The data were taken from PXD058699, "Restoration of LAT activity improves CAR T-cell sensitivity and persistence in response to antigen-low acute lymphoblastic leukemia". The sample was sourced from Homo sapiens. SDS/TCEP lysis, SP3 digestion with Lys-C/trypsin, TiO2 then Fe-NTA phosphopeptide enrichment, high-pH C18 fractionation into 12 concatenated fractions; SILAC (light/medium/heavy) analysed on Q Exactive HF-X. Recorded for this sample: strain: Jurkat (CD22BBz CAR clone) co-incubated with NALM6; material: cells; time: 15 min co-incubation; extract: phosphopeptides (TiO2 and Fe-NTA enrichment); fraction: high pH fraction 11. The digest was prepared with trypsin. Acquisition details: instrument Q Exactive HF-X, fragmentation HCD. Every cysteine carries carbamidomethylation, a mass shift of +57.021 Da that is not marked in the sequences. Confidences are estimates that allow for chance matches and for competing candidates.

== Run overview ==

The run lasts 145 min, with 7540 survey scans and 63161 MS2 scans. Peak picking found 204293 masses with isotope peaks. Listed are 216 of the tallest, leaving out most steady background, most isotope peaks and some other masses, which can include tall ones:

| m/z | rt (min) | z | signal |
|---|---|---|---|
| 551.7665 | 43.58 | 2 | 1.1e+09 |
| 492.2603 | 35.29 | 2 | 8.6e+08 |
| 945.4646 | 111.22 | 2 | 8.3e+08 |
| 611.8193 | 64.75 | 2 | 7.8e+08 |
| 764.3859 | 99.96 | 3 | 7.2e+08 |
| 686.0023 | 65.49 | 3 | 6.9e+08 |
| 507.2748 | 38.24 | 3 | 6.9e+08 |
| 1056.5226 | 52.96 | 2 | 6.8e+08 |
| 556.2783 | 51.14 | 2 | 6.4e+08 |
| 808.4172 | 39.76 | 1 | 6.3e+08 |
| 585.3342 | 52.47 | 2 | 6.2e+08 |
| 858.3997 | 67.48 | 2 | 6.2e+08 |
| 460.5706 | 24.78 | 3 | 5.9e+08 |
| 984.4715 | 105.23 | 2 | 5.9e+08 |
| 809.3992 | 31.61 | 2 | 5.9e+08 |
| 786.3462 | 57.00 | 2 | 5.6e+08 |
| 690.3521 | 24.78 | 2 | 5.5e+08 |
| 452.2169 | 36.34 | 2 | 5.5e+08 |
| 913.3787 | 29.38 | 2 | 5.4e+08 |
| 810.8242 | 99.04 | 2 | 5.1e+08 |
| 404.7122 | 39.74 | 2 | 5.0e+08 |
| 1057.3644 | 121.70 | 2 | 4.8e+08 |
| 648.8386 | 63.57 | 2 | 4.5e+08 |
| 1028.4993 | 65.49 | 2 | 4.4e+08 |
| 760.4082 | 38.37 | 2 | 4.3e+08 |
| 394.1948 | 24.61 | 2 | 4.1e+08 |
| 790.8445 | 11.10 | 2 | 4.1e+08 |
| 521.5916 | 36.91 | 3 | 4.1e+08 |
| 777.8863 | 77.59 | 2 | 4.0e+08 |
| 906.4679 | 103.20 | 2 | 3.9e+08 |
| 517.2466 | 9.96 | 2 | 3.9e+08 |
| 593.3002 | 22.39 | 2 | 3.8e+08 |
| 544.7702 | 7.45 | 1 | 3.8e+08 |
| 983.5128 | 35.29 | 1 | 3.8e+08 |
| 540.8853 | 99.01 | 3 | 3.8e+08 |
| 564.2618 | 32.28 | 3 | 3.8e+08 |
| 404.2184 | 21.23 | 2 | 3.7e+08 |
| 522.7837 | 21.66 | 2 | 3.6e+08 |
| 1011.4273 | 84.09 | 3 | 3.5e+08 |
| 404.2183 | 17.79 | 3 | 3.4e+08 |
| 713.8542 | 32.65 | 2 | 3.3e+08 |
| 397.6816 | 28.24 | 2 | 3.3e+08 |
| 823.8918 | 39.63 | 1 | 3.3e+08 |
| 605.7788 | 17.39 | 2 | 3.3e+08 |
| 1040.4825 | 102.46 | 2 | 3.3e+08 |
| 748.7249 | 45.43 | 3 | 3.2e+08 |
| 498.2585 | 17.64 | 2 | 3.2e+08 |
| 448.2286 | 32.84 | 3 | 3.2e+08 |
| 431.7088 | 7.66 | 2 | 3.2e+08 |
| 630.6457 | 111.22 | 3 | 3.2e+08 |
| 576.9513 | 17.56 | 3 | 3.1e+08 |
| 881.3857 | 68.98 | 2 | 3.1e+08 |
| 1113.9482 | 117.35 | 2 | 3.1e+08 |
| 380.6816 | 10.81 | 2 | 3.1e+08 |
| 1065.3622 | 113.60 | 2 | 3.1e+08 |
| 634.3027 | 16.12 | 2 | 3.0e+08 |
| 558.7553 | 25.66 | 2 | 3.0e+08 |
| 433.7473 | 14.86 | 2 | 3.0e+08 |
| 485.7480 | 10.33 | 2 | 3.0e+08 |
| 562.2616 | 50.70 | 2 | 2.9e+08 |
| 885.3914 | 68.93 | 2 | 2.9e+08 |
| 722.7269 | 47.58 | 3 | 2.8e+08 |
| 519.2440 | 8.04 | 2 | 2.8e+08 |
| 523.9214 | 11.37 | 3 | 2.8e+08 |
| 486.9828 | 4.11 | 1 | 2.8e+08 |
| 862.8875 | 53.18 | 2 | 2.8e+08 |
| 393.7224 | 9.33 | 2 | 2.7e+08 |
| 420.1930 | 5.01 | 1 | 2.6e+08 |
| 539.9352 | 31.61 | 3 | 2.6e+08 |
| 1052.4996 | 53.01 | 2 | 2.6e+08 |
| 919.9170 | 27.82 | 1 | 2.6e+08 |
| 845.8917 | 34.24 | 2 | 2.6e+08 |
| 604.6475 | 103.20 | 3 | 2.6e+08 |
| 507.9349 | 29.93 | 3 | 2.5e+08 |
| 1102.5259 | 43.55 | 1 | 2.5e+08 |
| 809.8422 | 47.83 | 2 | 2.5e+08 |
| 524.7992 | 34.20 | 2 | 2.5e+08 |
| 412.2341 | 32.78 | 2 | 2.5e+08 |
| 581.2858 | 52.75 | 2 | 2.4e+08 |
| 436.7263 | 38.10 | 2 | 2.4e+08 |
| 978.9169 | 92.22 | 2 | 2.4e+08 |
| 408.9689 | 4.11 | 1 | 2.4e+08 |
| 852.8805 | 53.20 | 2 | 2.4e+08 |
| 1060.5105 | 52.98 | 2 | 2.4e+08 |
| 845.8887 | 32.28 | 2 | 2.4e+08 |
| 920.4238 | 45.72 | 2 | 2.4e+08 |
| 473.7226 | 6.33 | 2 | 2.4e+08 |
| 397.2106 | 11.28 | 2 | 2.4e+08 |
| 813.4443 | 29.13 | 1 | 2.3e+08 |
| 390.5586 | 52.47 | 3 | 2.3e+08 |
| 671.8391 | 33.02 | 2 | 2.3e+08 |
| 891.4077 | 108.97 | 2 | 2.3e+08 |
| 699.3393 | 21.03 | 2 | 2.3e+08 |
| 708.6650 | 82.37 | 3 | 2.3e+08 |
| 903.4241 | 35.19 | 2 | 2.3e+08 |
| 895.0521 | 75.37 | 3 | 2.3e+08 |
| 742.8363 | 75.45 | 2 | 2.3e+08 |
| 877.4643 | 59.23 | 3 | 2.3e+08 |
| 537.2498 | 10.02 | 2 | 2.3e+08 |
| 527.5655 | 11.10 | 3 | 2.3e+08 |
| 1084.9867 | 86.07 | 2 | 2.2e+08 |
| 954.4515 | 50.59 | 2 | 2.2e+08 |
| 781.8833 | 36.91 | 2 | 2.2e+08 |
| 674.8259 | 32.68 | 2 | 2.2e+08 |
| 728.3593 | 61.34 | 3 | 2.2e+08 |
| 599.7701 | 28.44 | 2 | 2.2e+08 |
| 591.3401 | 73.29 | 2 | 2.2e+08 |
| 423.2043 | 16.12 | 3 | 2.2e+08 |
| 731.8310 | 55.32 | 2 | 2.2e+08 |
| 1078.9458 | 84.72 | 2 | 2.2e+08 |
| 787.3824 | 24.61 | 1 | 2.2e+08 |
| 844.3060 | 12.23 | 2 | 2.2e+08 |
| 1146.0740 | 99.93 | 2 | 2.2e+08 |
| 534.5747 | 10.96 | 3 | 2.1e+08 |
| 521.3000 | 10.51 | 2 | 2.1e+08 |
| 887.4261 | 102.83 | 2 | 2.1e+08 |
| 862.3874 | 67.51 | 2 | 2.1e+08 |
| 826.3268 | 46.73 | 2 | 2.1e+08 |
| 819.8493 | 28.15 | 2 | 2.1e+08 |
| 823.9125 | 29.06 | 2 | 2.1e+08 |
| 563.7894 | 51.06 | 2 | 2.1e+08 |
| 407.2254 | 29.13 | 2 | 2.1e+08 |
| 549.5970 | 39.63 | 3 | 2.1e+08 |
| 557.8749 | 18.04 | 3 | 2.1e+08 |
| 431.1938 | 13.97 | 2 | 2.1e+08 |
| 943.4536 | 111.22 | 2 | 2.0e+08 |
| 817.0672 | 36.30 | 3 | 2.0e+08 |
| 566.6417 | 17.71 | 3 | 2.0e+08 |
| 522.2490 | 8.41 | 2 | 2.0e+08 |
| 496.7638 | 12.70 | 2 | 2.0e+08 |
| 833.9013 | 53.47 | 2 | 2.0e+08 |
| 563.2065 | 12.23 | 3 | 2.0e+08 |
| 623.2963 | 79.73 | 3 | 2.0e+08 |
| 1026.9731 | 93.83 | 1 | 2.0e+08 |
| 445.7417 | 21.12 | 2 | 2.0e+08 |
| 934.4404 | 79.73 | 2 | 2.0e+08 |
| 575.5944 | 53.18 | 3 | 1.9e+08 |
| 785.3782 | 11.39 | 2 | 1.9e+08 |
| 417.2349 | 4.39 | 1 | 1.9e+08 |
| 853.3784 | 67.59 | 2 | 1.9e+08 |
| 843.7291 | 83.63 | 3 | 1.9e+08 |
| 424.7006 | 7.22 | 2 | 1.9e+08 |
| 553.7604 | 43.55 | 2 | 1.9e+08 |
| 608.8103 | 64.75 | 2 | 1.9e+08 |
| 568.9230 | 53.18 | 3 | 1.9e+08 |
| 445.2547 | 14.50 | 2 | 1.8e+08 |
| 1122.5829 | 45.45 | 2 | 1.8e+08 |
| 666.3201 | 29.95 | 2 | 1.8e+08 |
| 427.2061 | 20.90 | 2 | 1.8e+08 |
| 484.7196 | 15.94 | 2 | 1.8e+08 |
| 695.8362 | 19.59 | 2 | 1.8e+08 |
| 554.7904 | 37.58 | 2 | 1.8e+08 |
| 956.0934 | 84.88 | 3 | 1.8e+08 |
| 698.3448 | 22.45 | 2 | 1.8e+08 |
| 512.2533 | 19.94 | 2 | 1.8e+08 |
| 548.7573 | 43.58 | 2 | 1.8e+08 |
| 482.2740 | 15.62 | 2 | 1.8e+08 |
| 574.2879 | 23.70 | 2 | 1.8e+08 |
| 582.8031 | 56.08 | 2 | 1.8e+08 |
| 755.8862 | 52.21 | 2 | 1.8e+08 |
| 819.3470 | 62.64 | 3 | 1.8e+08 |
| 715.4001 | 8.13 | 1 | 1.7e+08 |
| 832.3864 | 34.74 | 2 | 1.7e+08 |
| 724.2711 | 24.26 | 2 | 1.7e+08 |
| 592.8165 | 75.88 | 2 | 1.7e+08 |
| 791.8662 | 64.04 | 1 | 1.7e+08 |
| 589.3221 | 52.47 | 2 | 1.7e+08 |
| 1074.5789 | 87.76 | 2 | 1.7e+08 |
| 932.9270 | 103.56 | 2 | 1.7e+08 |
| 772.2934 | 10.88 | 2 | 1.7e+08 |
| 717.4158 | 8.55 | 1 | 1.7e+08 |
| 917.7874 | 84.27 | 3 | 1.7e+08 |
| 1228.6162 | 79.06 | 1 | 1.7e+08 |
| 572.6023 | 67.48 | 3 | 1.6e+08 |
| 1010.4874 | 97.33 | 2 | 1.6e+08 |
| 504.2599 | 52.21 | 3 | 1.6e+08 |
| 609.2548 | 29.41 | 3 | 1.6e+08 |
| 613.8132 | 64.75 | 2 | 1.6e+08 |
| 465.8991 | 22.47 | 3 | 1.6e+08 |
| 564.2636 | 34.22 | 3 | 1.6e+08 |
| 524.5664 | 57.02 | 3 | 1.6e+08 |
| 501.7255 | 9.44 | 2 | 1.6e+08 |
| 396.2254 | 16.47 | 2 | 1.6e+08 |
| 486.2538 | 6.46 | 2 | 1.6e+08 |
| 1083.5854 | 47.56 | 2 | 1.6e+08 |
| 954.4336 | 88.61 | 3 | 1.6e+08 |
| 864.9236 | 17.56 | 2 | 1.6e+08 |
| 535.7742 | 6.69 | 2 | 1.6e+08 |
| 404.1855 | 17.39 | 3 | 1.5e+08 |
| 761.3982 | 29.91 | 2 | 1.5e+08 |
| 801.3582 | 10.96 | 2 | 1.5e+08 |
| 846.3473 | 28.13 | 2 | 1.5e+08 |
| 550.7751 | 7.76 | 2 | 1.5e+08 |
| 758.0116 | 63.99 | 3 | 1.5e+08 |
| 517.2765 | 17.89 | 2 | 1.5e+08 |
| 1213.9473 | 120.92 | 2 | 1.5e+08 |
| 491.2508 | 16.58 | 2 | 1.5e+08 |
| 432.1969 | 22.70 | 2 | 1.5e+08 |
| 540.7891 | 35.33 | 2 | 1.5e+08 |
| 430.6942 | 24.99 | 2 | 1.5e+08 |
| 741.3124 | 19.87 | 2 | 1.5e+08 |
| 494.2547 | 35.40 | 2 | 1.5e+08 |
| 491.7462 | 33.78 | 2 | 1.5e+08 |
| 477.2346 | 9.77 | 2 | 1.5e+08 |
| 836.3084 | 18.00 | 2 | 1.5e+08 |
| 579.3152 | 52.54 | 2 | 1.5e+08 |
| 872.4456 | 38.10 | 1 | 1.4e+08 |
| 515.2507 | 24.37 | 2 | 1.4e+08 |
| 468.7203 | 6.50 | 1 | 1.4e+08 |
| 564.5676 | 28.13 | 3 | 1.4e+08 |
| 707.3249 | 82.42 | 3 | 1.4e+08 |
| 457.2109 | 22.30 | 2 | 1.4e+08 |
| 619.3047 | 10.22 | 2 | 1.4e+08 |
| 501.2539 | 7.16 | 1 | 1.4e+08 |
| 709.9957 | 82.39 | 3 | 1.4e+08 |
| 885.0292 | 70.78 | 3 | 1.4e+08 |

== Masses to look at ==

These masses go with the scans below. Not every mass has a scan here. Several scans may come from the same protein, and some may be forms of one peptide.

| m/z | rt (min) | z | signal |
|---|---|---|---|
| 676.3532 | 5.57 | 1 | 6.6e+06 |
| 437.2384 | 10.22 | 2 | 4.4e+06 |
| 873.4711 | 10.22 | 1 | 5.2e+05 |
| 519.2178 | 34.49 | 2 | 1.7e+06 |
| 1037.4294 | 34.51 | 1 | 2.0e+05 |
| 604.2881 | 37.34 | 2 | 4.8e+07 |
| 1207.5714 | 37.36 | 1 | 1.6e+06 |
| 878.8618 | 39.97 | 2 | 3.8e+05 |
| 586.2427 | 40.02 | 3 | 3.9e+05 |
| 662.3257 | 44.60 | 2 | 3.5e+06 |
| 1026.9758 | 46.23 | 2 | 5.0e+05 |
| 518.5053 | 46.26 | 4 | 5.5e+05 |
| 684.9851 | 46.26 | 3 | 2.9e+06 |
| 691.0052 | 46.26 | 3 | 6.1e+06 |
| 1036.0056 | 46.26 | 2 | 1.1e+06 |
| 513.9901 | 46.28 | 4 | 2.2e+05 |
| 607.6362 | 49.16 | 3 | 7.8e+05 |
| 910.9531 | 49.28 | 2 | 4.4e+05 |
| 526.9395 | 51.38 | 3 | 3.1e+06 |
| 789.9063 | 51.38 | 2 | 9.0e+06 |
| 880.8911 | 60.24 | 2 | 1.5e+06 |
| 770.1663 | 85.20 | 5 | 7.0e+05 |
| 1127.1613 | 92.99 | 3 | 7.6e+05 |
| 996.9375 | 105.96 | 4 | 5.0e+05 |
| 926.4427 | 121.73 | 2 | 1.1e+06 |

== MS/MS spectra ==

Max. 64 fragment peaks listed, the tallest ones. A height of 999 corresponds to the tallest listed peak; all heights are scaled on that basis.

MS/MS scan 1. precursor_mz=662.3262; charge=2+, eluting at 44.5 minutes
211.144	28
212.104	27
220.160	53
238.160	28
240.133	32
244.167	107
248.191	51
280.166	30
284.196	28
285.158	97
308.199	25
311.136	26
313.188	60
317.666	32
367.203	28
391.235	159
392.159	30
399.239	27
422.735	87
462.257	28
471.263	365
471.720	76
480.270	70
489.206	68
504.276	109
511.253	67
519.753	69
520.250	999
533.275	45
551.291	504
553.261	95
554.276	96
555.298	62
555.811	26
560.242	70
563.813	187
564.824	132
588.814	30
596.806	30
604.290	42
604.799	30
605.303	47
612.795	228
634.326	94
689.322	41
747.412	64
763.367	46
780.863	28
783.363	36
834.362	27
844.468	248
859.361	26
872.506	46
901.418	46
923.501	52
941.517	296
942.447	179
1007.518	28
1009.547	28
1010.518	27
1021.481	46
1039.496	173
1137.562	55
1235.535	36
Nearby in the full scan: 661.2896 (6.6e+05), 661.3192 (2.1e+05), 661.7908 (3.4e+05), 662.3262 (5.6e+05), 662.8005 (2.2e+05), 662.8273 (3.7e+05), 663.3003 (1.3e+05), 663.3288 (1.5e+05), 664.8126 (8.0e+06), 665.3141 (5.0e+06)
What each peak is:
* 211.144 = internal PL
* 212.104 = internal NP
* 285.158 = b3
* 308.199 = internal PPL
* 317.666 = y6-H3PO4^2
* 392.159 = internal PLT(ph)
* 422.735 = y8-H3PO4^2
* 471.263 = y9-H3PO4^2
* 471.720 = y8^2
* 511.253 = y9-H2O^2
* 520.250 = y9^2
* 533.275 = y5-H2O
* 551.291 = y5
* 563.813 = y11-H3PO4^2
* 604.290 = y11-NH3^2
* 612.795 = y11^2
* 634.326 = y6-H3PO4
* 747.412 = y7-H3PO4
* 844.468 = y8-H3PO4
* 941.517 = y9-H3PO4
* 942.447 = y8
* 1021.481 = y9-H2O
* 1039.496 = y9
Ranked matches:
1. VANPPLT(ph)PASDR(+6) (0.99)
Protein: Zinc fingers and homeoboxes protein 2 (ZHX2, Q9Y6X8)

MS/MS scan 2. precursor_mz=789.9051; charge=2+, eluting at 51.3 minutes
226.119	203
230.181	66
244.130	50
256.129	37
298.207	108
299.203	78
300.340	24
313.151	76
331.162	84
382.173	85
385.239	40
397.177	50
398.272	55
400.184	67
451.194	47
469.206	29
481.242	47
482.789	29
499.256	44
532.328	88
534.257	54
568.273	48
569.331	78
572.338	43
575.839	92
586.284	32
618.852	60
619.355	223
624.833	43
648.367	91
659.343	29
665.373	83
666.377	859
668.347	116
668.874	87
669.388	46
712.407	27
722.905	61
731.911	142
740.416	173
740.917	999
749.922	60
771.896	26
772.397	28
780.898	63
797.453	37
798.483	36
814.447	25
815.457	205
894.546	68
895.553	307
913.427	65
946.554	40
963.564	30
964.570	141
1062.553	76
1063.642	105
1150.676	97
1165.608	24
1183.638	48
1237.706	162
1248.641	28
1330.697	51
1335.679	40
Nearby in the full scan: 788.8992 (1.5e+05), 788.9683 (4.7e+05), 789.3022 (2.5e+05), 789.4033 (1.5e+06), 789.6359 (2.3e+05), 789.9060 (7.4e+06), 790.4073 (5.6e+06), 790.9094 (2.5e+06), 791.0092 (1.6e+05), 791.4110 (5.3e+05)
What each peak is:
* 226.119 = b3-H2O
* 230.181 = internal PK(+4)
* 244.130 = b3
* 298.207 = y2
* 313.151 = b4-H2O
* 331.162 = b4
* 385.239 = y3
* 397.177 = internal S(ph)PK(+4)
* 400.184 = b5-H2O
* 482.789 = y9-H3PO4^2
* 499.256 = b6-H2O
* 532.328 = y10-H3PO4^2
* 569.331 = y5
* 575.839 = y11-H3PO4^2
* 586.284 = b7-H3PO4
* 619.355 = y12-H3PO4^2
* 624.833 = y11^2
* 648.367 = y6-H2O
* 659.343 = y12-H2O^2
* 666.377 = y6
* 668.347 = y12^2
* 712.407 = y14-H3PO4^2
* 740.917 = prec-H3PO4^2
* 780.898 = prec-H2O^2
* 815.457 = b9-H3PO4
* 895.553 = y8
* 913.427 = b9
* 964.570 = y9-H3PO4
* 1062.553 = y9
* 1063.642 = y10-H3PO4
* 1150.676 = y11-H3PO4
* 1183.638 = b13-H3PO4
* 1237.706 = y12-H3PO4
* 1248.641 = y11
* 1330.697 = b14-H3PO4
* 1335.679 = y12
Ranked matches:
1. GSVSSVS(ph)PK(+4)PPSSFK(+4) (0.99)
Protein: Denticleless protein homolog (DTL, Q9NZJ0)

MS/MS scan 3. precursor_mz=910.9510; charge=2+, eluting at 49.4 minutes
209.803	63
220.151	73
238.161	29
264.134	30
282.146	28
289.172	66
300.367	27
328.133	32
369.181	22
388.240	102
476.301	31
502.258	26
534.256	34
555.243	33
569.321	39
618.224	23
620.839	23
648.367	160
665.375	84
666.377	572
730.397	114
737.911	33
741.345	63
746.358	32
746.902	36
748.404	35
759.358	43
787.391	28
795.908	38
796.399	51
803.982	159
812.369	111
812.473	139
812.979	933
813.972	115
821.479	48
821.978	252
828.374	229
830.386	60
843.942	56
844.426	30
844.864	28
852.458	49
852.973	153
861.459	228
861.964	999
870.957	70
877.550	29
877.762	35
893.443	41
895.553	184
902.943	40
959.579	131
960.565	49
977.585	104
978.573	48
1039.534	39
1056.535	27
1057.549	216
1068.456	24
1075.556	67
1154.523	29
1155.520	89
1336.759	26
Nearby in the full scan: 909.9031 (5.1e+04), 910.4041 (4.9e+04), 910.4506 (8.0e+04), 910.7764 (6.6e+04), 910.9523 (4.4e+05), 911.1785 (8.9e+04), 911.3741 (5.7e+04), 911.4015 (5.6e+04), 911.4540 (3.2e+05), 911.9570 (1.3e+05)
Relative to scan 2, this peptide measures about 242.09 Da heavier. Shared peaks include that scan's y5, y6 and y8. Moved by the same mass: that scan's b9 to 1155.520 (b10 here).
What each peak is:
* 220.151 = b2
* 264.134 = internal PPS-H2O
* 282.146 = internal PPS
* 289.172 = b3-H3PO4
* 369.181 = internal PPSS
* 388.240 = b4-H3PO4
* 555.243 = b5-H2O
* 569.321 = y5
* 648.367 = y6-H2O
* 666.377 = y6
* 741.345 = b7-H2O
* 759.358 = b7
* 828.374 = b8-H3PO4
* 861.964 = prec-H3PO4^2
* 877.550 = y8-H2O
* 895.553 = y8
* 1057.549 = b10-H3PO4
* 1155.520 = b10
* 1336.759 = y13-H3PO4
Ranked matches:
1. R(+6)GS(ph)VSSVS(ph)PK(+4)PPSSFK(+4) (0.75)
Protein: Denticleless protein homolog (DTL, Q9NZJ0), if the peptide is right

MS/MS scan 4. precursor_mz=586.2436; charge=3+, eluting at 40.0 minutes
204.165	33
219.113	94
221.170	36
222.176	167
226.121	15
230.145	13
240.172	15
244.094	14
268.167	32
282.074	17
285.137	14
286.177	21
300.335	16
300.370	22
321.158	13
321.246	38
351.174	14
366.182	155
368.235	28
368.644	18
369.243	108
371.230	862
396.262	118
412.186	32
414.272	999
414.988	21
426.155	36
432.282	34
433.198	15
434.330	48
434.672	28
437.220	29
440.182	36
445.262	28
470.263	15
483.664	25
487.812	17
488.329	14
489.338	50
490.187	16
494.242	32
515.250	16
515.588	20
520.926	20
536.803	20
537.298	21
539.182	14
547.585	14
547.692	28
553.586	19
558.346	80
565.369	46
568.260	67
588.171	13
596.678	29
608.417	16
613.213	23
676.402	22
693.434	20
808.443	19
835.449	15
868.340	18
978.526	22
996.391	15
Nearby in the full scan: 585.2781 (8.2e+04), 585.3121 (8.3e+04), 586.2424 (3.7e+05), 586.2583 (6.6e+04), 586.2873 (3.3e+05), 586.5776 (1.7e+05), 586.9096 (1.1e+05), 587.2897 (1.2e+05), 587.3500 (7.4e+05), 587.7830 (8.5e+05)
What each peak is:
* 204.165 = y2-H2O
* 222.176 = y2
* 230.145 = b2-H2O
* 285.137 = b5-H3PO4^2
* 321.246 = y3
* 426.155 = b7-H3PO4^2
* 434.330 = y4
* 483.664 = b8-H3PO4^2
* 547.692 = b9-H3PO4^2
* 553.586 = prec-H3PO4^3
* 565.369 = y5
* 588.171 = b9-NH3^2
* 596.678 = b9^2
* 613.213 = b10-H3PO4^2
* 676.402 = y6-NH3
* 693.434 = y6
* 808.443 = y7
Ranked matches:
1. K(+4)DHS(ph)DS(ph)DDQMLVAK(+4) (0.90)
Protein: G patch domain-containing protein 2 (GPATCH2, Q9NW75)

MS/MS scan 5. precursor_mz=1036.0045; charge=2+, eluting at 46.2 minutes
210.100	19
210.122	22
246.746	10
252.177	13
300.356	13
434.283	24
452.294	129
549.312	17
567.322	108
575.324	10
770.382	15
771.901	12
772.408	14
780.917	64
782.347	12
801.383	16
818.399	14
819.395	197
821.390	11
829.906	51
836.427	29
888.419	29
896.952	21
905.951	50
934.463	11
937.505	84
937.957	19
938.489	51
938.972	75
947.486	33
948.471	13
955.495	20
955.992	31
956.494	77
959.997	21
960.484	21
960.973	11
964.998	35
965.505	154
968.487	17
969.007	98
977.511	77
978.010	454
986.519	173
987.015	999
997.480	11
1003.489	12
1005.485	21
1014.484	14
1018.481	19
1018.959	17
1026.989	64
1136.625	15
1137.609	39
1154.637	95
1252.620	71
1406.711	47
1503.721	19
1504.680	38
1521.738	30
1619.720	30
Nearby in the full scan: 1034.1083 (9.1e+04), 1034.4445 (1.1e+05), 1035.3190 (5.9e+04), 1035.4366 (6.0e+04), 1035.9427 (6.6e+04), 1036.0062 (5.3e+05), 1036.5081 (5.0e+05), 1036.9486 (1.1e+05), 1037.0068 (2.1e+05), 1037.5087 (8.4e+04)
What each peak is:
* 252.177 = y2
* 434.283 = y4-H2O
* 452.294 = y4
* 549.312 = y5-H2O
* 567.322 = y5
* 575.324 = b5
* 780.917 = y13-H3PO4^2
* 801.383 = b7-H2O
* 819.395 = b7
* 821.390 = y13-NH3^2
* 829.906 = y13^2
* 888.419 = b8-H3PO4
* 896.952 = b16-H3PO4^2
* 937.957 = y15^2
* 987.015 = prec-H3PO4^2
* 1026.989 = prec-H2O^2
* 1154.637 = y10-H3PO4
* 1252.620 = y10
* 1406.711 = b12-H3PO4
* 1504.680 = b12
* 1521.738 = b13-H3PO4
* 1619.720 = b13
Ranked matches:
1. VPTDR(+6)EDS(ph)QR(+6)IDDLSAR(+6) (0.99)
Protein: Semaphorin-4D (SEMA4D, Q92854)

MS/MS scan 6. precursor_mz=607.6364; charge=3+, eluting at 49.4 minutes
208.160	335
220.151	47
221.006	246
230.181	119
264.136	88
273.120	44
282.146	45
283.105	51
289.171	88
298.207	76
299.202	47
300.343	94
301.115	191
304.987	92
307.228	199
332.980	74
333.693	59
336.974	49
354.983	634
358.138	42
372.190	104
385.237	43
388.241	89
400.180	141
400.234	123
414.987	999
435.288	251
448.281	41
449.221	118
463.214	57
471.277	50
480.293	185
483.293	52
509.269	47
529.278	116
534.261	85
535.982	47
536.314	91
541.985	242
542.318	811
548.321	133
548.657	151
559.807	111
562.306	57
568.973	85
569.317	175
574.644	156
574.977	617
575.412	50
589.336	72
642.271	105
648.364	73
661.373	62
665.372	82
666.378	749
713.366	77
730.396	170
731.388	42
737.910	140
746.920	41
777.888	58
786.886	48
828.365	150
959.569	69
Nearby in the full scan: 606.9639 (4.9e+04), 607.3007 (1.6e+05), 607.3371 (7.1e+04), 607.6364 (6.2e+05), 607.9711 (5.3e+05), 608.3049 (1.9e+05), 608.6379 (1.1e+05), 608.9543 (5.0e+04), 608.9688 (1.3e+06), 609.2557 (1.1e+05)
Against scan 2, this peptide measures about 242.09 Da heavier. Shared peaks include scan 2's y2, y3 and y6.
What each peak is:
* 220.151 = b2
* 264.136 = internal PPS-H2O
* 282.146 = internal PPS
* 289.171 = b3-H3PO4
* 298.207 = y2
* 333.693 = y6^2
* 385.237 = y3
* 388.241 = b4-H3PO4
* 448.281 = y8^2
* 463.214 = b9-H3PO4^2
* 529.278 = b10-H3PO4^2
* 562.306 = b6-H3PO4
* 574.977 = prec-H3PO4^3
* 642.271 = b6-H2O
* 648.364 = y6-H2O
* 661.373 = b7-H3PO4
* 666.378 = y6
* 713.366 = b14-H3PO4^2
* 828.365 = b8-H3PO4
Ranked matches:
1. R(+6)GS(ph)VSSVS(ph)PK(+4)PPSSFK(+4) (0.75)
2. R(+6)GSVS(ph)SVS(ph)PK(+4)PPSSFK(+4) (0.15)
3. R(+6)GSVSS(ph)VS(ph)PK(+4)PPSSFK(+4) (0.10)
Protein: Denticleless protein homolog (DTL, Q9NZJ0)

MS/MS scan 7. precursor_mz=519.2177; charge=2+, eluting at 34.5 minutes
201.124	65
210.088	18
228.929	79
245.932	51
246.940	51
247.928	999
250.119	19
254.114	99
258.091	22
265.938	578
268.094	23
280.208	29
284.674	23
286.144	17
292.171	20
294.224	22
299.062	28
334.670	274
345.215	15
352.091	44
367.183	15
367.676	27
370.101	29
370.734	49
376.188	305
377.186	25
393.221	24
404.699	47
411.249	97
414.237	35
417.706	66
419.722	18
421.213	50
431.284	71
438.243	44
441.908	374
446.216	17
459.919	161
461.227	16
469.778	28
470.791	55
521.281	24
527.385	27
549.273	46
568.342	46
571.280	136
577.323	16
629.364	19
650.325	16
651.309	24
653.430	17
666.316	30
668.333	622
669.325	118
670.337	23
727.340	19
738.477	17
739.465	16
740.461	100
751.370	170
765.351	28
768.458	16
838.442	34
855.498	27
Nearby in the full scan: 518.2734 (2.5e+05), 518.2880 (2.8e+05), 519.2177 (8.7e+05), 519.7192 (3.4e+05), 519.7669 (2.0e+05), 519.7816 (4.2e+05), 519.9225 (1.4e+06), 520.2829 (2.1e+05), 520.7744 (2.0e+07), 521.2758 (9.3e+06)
What each peak is:
* 280.208 = y2
* 286.144 = y4^2
* 334.670 = y5^2
* 352.091 = b3-H2O
* 370.101 = b3
* 376.188 = y6-H3PO4^2
* 411.249 = y3
* 571.280 = y4
* 651.309 = y5-NH3
* 668.333 = y5
* 751.370 = y6-H3PO4
Ranked matches:
1. STT(ph)PCMVR(+6) (0.95)
Protein: Zinc fingers and homeoboxes protein 2 (ZHX2, Q9Y6X8)

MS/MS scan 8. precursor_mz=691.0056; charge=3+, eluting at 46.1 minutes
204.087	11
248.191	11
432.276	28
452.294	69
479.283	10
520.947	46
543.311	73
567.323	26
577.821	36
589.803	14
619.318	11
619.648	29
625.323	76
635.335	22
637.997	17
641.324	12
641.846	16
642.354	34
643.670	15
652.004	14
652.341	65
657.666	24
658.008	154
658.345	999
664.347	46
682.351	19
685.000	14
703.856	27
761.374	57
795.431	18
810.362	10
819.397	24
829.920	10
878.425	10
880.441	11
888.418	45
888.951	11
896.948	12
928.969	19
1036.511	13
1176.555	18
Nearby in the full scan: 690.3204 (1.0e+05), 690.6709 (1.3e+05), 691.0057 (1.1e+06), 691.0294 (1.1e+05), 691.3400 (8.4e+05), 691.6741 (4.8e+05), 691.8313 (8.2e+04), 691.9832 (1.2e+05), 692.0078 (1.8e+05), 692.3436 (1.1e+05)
The same neutral mass as scan 5, in a different charge state and at about the same time. Shared peaks include scan 5's b7, y4 and y5.
What each peak is:
* 452.294 = y4
* 479.283 = y8^2
* 543.311 = y9^2
* 567.323 = y5
* 577.821 = y10-H3PO4^2
* 589.803 = b10-H3PO4^2
* 635.335 = y11-H3PO4^2
* 658.345 = prec-H3PO4^3
* 682.351 = y6
* 685.000 = prec-H2O^3
* 703.856 = b12-H3PO4^2
* 761.374 = b13-H3PO4^2
* 795.431 = y7
* 810.362 = b13^2
* 819.397 = b7
* 888.418 = b8-H3PO4
* 888.951 = y15-H3PO4^2
* 896.948 = b16-H3PO4^2
Ranked matches:
1. VPTDR(+6)EDS(ph)QR(+6)IDDLSAR(+6) (0.99)
Protein: Semaphorin-4D (SEMA4D, Q92854)

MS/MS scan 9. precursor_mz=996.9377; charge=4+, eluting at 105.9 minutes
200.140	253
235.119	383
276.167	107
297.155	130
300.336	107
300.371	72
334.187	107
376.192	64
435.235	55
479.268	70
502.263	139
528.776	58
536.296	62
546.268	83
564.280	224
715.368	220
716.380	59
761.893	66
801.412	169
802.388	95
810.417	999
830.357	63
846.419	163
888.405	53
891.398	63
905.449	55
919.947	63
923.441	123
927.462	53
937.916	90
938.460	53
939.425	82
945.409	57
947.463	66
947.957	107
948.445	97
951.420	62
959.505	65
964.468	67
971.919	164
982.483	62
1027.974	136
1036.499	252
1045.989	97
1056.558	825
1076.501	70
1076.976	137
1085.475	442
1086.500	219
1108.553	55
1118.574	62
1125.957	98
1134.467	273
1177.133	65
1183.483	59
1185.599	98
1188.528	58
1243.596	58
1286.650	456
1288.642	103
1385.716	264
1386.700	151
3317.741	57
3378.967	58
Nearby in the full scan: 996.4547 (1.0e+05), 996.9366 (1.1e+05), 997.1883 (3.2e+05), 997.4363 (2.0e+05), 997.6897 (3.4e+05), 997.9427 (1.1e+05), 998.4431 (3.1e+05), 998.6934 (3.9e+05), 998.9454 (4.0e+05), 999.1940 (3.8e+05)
What each peak is:
* 200.140 = a2
* 235.119 = internal PH
* 276.167 = y2
* 297.155 = b3-H3PO4
* 334.187 = internal PHV
* 435.235 = internal PHVT
* 502.263 = y4
* 528.776 = y10^2
* 564.280 = internal PHVTE
* 715.368 = y7
* 761.893 = y14^2
* 801.412 = y15-H2O^2
* 810.417 = y15^2
* 846.419 = y8
* 951.420 = y17^2
* 959.505 = y9
* 1056.558 = y10
* 1125.957 = b21^2
* 1134.467 = b22-H3PO4^2
* 1185.599 = y11
* 1286.650 = y12
* 1385.716 = y13
Ranked matches:
1. NIS(ph)AGS(ph)LGSLLGHHHGQGAES(ph)DPHVTEPLMGGVPETR (0.25)
2. NIS(ph)AGSLGS(ph)LLGHHHGQGAES(ph)DPHVTEPLMGGVPETR (0.25)
3. NIS(ph)AGS(ph)LGS(ph)LLGHHHGQGAESDPHVTEPLMGGVPETR (0.20)
4. NISAGS(ph)LGS(ph)LLGHHHGQGAES(ph)DPHVTEPLMGGVPETR (0.10)
Protein: Anion exchange protein 2 (SLC4A2, P04920)

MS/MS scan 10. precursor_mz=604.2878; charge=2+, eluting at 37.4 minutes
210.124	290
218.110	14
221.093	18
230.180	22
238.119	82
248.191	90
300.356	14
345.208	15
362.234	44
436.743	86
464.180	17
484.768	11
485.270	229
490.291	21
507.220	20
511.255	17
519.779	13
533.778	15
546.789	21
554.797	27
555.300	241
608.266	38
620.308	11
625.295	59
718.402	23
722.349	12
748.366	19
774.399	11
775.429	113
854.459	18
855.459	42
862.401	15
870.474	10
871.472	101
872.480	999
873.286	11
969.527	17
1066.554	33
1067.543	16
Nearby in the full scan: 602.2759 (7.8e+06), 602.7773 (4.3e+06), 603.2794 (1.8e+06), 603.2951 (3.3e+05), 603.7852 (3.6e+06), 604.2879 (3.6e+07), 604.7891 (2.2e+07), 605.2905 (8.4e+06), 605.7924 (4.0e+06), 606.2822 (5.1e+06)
What each peak is:
* 230.180 = y2-H2O
* 238.119 = b3-H3PO4
* 248.191 = y2
* 345.208 = y3-NH3
* 362.234 = y3
* 436.743 = y8^2
* 485.270 = y9^2
* 490.291 = y4
* 507.220 = b6-H3PO4
* 511.255 = internal PGDLQ
* 519.779 = y10-H3PO4^2
* 555.300 = prec-H3PO4^2
* 620.308 = b7-H3PO4
* 625.295 = internal PGDLQN
* 718.402 = y6
* 748.366 = b8-H3PO4
* 775.429 = y7
* 854.459 = y8-H2O
* 855.459 = y8-NH3
* 862.401 = b9-H3PO4
* 872.480 = y8
* 969.527 = y9
Ranked matches:
1. AS(ph)PPGDLQNPK(+4) (0.99)
Protein: DNA fragmentation factor subunit alpha (DFFA, O00273)

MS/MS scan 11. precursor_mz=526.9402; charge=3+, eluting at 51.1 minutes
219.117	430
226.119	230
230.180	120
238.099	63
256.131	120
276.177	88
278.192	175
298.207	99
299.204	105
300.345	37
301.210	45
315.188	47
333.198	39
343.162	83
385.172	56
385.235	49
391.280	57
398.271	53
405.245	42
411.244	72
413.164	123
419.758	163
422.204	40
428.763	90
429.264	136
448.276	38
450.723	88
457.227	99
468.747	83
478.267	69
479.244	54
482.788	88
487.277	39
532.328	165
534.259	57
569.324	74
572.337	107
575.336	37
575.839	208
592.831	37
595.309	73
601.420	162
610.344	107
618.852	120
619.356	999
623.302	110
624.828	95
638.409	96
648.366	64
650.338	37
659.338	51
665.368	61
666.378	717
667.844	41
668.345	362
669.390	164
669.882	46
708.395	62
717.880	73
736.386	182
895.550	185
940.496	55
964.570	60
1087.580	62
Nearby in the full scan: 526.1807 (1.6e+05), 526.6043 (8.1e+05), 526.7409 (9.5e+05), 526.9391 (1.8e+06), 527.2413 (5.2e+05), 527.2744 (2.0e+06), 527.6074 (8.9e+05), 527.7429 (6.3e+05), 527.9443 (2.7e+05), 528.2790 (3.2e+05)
The same neutral mass as scan 2, at another charge and at about the same time. The peaks in common include that scan's y2, y3, y5, y6, y8, y11^2 and y12^2.
What each peak is:
* 226.119 = b3-H2O
* 230.180 = internal PK(+4)
* 298.207 = y2
* 385.235 = y3
* 448.276 = y8^2
* 482.788 = y9-H3PO4^2
* 532.328 = y10-H3PO4^2
* 569.324 = y5
* 575.839 = y11-H3PO4^2
* 619.356 = y12-H3PO4^2
* 624.828 = y11^2
* 648.366 = y6-H2O
* 659.338 = y12-H2O^2
* 666.378 = y6
* 668.345 = y12^2
* 717.880 = y13^2
* 895.550 = y8
* 964.570 = y9-H3PO4
Ranked matches:
1. GSVSSVS(ph)PK(+4)PPSSFK(+4) (0.99)
Protein: Denticleless protein homolog (DTL, Q9NZJ0)

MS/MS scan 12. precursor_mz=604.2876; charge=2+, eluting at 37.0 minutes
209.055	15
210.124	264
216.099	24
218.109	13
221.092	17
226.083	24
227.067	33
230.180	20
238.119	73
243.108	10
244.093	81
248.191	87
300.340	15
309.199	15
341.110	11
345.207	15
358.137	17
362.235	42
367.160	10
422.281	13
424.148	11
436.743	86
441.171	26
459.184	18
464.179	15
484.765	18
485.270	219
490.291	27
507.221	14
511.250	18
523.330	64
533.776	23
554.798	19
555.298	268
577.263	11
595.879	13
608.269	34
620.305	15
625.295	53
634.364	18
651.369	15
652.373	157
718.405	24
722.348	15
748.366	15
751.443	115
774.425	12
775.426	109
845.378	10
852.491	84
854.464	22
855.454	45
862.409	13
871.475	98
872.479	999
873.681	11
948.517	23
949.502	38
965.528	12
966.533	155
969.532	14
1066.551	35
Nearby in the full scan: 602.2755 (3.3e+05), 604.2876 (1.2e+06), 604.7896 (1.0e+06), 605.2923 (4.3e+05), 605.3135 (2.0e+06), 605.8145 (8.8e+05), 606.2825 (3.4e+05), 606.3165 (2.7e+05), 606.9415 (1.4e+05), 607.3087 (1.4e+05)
Same precursor as scan 10 and at about the same time. Shared peaks include that scan's y3, y4, y6, y7, y8, y8^2, y9 and y9^2.
What each peak is:
* 230.180 = y2-H2O
* 238.119 = b3-H3PO4
* 243.108 = internal QN
* 248.191 = y2
* 345.207 = y3-NH3
* 362.235 = y3
* 367.160 = internal PPGD
* 436.743 = y8^2
* 485.270 = y9^2
* 490.291 = y4
* 507.221 = b6-H3PO4
* 511.250 = internal PGDLQ
* 555.298 = prec-H3PO4^2
* 620.305 = b7-H3PO4
* 625.295 = internal PGDLQN
* 718.405 = y6
* 748.366 = b8-H3PO4
* 775.426 = y7
* 854.464 = y8-H2O
* 855.454 = y8-NH3
* 862.409 = b9-H3PO4
* 872.479 = y8
* 969.532 = y9
Ranked matches:
1. AS(ph)PPGDLQNPK(+4) (0.99)
Protein: DNA fragmentation factor subunit alpha (DFFA, O00273)

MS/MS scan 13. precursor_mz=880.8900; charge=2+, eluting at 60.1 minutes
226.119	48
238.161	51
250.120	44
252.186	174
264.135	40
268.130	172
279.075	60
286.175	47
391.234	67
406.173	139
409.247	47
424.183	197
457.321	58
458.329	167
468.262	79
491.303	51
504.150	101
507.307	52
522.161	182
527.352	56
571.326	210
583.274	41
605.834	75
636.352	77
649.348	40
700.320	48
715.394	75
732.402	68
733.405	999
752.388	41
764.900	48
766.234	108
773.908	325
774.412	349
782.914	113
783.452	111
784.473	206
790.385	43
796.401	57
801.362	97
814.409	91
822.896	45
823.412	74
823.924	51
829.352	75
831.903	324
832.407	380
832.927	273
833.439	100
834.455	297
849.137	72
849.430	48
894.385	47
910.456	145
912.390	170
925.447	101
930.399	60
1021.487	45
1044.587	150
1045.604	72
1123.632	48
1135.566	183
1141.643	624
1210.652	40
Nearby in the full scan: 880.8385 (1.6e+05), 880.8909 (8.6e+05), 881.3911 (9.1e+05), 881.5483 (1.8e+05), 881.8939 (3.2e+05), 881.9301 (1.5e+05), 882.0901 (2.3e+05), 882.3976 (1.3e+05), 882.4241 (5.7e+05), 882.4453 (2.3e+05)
What each peak is:
* 252.186 = y2
* 268.130 = b3-H3PO4
* 279.075 = b2
* 409.247 = internal PPIT
* 468.262 = y4
* 522.161 = b5-H3PO4
* 571.326 = y11^2
* 583.274 = internal PPASET
* 605.834 = y12-H3PO4^2
* 636.352 = y6
* 649.348 = y13-H3PO4^2
* 715.394 = y7-H2O
* 733.405 = y7
* 790.385 = y15^2
* 829.352 = b8-H3PO4
* 831.903 = prec-H3PO4^2
* 832.407 = prec-H3PO4^2 13C
* 834.455 = y8
* 930.399 = b9-H3PO4
* 1044.587 = y10
* 1123.632 = y11-H2O
* 1141.643 = y11
Ranked matches:
1. T(ph)PSSS(ph)PPITPPASETK(+4) (0.95)
Protein: Denticleless protein homolog (DTL, Q9NZJ0)

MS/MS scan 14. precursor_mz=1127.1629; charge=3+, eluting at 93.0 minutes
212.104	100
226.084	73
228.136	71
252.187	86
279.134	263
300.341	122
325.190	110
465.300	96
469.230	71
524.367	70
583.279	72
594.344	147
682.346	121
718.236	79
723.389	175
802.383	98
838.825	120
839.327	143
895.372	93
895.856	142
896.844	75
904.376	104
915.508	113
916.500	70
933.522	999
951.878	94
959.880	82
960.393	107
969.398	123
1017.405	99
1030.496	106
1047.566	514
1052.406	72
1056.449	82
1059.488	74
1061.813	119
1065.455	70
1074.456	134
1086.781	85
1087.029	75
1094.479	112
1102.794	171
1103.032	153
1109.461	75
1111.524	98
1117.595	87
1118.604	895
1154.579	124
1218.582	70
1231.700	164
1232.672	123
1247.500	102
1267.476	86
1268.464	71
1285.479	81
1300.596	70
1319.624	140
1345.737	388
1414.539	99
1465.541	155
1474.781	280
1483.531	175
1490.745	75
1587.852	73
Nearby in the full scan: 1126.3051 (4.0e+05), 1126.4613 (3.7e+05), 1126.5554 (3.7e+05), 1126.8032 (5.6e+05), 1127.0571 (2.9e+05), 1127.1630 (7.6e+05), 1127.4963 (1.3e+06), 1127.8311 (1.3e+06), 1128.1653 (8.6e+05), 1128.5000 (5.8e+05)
What each peak is:
* 212.104 = internal PN
* 226.084 = b2-H2O
* 228.136 = internal NL
* 252.187 = y2
* 325.190 = internal PNL
* 465.300 = y4
* 469.230 = internal PLEE
* 583.279 = internal PLEEN
* 594.344 = y5
* 682.346 = internal PLEENV
* 718.236 = b6
* 723.389 = y6
* 904.376 = b16-H3PO4^2
* 915.508 = y8-H2O
* 916.500 = y8-NH3
* 933.522 = y8
* 1047.566 = y9
* 1103.032 = y19-H2O^2
* 1118.604 = y10
* 1231.700 = y11
* 1267.476 = b11-H2O
* 1268.464 = b11-NH3
* 1285.479 = b11
* 1345.737 = y12
* 1414.539 = b12
* 1474.781 = y13
* 1483.531 = b13-H3PO4
* 1587.852 = y14
Ranked matches:
1. ENDPM(ox)DSHQSQES(ph)PNLENIANPLEENVTK(+4) (0.95)
Protein: Calmin (CLMN, Q96JQ2)

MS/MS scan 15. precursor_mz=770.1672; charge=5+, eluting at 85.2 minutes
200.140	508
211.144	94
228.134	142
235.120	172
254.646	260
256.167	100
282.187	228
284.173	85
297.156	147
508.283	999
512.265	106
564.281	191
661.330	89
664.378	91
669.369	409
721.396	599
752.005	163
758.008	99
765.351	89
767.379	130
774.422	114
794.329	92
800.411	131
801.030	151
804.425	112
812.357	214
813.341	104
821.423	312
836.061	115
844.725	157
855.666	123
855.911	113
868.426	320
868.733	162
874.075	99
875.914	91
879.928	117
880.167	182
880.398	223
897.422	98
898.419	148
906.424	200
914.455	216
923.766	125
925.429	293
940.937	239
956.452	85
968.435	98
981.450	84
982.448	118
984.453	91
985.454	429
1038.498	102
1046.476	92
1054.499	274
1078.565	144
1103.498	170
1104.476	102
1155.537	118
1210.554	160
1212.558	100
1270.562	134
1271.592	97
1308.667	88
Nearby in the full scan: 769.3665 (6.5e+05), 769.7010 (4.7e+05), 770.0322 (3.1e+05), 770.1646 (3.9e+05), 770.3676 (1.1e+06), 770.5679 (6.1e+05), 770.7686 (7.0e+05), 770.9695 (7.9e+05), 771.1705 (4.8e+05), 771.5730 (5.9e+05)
What each peak is:
* 200.140 = a2
* 211.144 = internal PL
* 228.134 = b2
* 235.120 = internal PH
* 254.646 = y4^2
* 282.187 = y2
* 297.156 = b3-H3PO4
* 508.283 = y4
* 564.281 = internal PHVTE
* 661.330 = internal PHVTEP
* 664.378 = y6
* 721.396 = y7
* 821.423 = y15^2
* 868.426 = y8
* 923.766 = b27^3
* 956.452 = y27^3
* 1054.499 = b22-H3PO4^2
* 1078.565 = y10
* 1103.498 = b22^2
* 1308.667 = y12
Ranked matches:
1. NIS(ph)AGSLGSLLGHHHGQGAESDPHVTEPLM(ox)GGVPETR(+6) (0.35)
2. NISAGS(ph)LGSLLGHHHGQGAESDPHVTEPLM(ox)GGVPETR(+6) (0.25)
3. NISAGSLGS(ph)LLGHHHGQGAESDPHVTEPLM(ox)GGVPETR(+6) (0.15)
4. NISAGSLGSLLGHHHGQGAES(ph)DPHVTEPLM(ox)GGVPETR(+6) (0.15)
Protein: Anion exchange protein 2 (SLC4A2, P04920)

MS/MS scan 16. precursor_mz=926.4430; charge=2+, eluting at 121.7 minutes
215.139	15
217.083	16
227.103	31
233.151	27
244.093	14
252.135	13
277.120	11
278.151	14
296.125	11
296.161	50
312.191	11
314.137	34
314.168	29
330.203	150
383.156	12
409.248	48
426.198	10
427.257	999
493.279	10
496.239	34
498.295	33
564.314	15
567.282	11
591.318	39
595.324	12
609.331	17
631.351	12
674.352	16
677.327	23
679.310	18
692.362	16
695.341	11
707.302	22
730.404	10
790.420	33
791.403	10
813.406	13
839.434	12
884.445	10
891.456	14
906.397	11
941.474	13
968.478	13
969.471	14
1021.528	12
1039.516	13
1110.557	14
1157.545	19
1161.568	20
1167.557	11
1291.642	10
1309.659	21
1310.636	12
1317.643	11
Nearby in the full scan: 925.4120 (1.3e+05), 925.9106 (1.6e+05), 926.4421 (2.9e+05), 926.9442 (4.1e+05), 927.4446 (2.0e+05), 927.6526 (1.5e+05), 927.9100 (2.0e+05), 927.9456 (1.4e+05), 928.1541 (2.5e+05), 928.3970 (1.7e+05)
What each peak is:
* 215.139 = y2-H2O
* 217.083 = internal ES
* 227.103 = internal PE
* 233.151 = y2
* 277.120 = internal FE
* 278.151 = internal PPT-H2O
* 296.125 = internal PES-H2O
* 296.161 = internal PPT
* 312.191 = y3-H2O
* 314.137 = internal PES
* 330.203 = y3
* 409.248 = y4-H2O
* 426.198 = b5
* 427.257 = y4
* 498.295 = y5
* 695.341 = b8-H3PO4
* 707.302 = internal PESS(ph)LI
* 906.397 = b9
Ranked matches:
1. GAAPESS(ph)LITFEAAPPTL (0.50)
2. GAAPES(ph)SLITFEAAPPTL (0.30)
Protein: Transmembrane protein 115 (TMEM115, Q12893)

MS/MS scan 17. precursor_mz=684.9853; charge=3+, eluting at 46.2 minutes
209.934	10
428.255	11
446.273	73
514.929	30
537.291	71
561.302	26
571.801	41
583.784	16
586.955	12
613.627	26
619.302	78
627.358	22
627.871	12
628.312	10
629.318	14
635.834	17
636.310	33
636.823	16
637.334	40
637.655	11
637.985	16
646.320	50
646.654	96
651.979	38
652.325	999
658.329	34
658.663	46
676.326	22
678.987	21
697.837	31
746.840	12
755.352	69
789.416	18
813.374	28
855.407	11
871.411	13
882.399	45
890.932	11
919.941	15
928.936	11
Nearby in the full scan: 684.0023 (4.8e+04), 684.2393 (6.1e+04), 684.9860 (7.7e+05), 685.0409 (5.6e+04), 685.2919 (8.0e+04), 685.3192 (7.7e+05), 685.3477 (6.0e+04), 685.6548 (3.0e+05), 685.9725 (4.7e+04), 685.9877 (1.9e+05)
What each peak is:
* 428.255 = y4-H2O
* 446.273 = y4
* 537.291 = y9^2
* 561.302 = y5
* 571.801 = y10-H3PO4^2
* 583.784 = b10-H3PO4^2
* 629.318 = y11-H3PO4^2
* 652.325 = prec-H3PO4^3
* 676.326 = y6
* 678.987 = prec-H2O^3
* 697.837 = b12-H3PO4^2
* 746.840 = b12^2
* 755.352 = b13-H3PO4^2
* 789.416 = y7
* 813.374 = b7
* 855.407 = b15-H3PO4^2
* 882.399 = b8-H3PO4
* 890.932 = b16-H3PO4^2
Ranked matches:
1. VPTDREDS(ph)QRIDDLSAR (0.99)
Protein: Semaphorin-4D (SEMA4D, Q92854)

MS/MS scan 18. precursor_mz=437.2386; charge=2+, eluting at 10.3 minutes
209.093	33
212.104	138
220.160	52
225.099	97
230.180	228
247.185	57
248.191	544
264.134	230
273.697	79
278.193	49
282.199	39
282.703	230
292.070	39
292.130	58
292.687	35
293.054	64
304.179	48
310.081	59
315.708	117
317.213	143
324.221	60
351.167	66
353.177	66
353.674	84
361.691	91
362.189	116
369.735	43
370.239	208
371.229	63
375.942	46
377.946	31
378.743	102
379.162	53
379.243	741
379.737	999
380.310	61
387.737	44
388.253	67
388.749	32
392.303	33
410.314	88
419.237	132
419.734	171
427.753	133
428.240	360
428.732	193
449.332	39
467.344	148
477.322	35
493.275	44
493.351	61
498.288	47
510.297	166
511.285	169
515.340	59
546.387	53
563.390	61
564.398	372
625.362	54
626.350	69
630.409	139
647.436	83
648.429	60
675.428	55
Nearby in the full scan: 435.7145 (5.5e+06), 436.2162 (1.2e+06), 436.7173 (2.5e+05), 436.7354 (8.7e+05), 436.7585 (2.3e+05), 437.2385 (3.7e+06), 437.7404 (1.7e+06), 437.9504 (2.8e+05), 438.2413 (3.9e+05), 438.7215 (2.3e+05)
What each peak is:
* 212.104 = b2-H3PO4
* 230.180 = y2-H2O
* 248.191 = y2
* 273.697 = y5-H2O^2
* 282.703 = y5^2
* 292.070 = b2-H2O
* 293.054 = b2-NH3
* 310.081 = b2
* 317.213 = internal PSK(+4)
* 324.221 = y6-H3PO4^2
* 380.310 = y3
* 388.253 = prec-H3PO4^2
* 449.332 = y4-H2O
* 467.344 = y4
* 546.387 = y5-H2O
* 564.398 = y5
* 625.362 = b6-H3PO4
* 647.436 = y6-H3PO4
Ranked matches:
1. QT(ph)PSK(+4)PK(+4) (0.99)
Protein: Denticleless protein homolog (DTL, Q9NZJ0)

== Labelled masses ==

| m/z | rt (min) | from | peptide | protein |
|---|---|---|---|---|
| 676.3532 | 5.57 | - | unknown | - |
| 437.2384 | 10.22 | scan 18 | QT(ph)PSK(+4)PK(+4) | DTL |
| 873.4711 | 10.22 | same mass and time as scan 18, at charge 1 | QT(ph)PSK(+4)PK(+4) | DTL |
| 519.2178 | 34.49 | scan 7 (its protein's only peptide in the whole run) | STT(ph)PCMVR(+6) | ZHX2 (rests on one peptide) |
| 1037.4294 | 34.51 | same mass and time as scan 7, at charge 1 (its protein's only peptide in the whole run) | STT(ph)PCMVR(+6) | ZHX2 (rests on one peptide) |
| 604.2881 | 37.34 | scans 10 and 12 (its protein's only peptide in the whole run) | AS(ph)PPGDLQNPK(+4) | DFFA (rests on one peptide) |
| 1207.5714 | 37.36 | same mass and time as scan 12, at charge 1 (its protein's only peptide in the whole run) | AS(ph)PPGDLQNPK(+4) | DFFA (rests on one peptide) |
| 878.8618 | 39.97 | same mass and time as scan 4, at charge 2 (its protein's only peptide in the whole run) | K(+4)DHS(ph)DS(ph)DDQMLVAK(+4) | GPATCH2 (rests on one peptide) |
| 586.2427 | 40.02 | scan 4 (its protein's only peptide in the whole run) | K(+4)DHS(ph)DS(ph)DDQMLVAK(+4) | GPATCH2 (rests on one peptide) |
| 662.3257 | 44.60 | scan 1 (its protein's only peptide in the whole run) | VANPPLT(ph)PASDR(+6) | ZHX2 (rests on one peptide) |
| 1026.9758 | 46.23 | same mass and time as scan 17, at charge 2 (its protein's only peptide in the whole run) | VPTDREDS(ph)QRIDDLSAR | SEMA4D (rests on one peptide) |
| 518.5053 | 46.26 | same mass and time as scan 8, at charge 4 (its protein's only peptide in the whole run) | VPTDR(+6)EDS(ph)QR(+6)IDDLSAR(+6) | SEMA4D (rests on one peptide) |
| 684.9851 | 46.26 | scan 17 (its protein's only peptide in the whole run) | VPTDREDS(ph)QRIDDLSAR | SEMA4D (rests on one peptide) |
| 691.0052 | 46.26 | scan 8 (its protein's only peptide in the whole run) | VPTDR(+6)EDS(ph)QR(+6)IDDLSAR(+6) | SEMA4D (rests on one peptide) |
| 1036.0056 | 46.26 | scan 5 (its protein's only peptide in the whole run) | VPTDR(+6)EDS(ph)QR(+6)IDDLSAR(+6) | SEMA4D (rests on one peptide) |
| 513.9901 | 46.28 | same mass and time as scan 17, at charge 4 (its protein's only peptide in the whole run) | VPTDREDS(ph)QRIDDLSAR | SEMA4D (rests on one peptide) |
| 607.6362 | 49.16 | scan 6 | R(+6)GS(ph)VSSVS(ph)PK(+4)PPSSFK(+4) (site uncertain) | DTL |
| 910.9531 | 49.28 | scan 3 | R(+6)GS(ph)VSSVS(ph)PK(+4)PPSSFK(+4) (uncertain) | DTL, if the peptide is right |
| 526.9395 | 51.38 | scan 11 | GSVSSVS(ph)PK(+4)PPSSFK(+4) | DTL |
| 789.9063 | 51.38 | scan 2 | GSVSSVS(ph)PK(+4)PPSSFK(+4) | DTL |
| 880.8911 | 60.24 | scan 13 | T(ph)PSSS(ph)PPITPPASETK(+4) | DTL |
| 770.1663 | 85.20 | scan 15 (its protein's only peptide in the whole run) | NIS(ph)AGSLGSLLGHHHGQGAESDPHVTEPLM(ox)GGVPETR(+6) (site uncertain) | SLC4A2 (rests on one peptide) |
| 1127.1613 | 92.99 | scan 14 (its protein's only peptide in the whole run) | ENDPM(ox)DSHQSQES(ph)PNLENIANPLEENVTK(+4) | CLMN (rests on one peptide) |
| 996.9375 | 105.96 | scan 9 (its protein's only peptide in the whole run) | NIS(ph)AGS(ph)LGSLLGHHHGQGAES(ph)DPHVTEPLMGGVPETR (site uncertain) | SLC4A2 (rests on one peptide) |
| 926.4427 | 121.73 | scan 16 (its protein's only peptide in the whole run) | GAAPESS(ph)LITFEAAPPTL (site uncertain) | TMEM115 (rests on one peptide) |

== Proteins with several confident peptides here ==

- Scans 1 and 7: 2 peptides of Zinc fingers and homeoboxes protein 2 (ZHX2, Q9Y6X8). These scans cover residues 7-14 and 433-444 of its 837 residues.
- Scans 2, 6, 11, 13 and 18: 4 peptides of Denticleless protein homolog (DTL, Q9NZJ0). These scans cover residues 195-201, 483-498 and 508-523 of its 730 residues. Scan 3 may belong here too.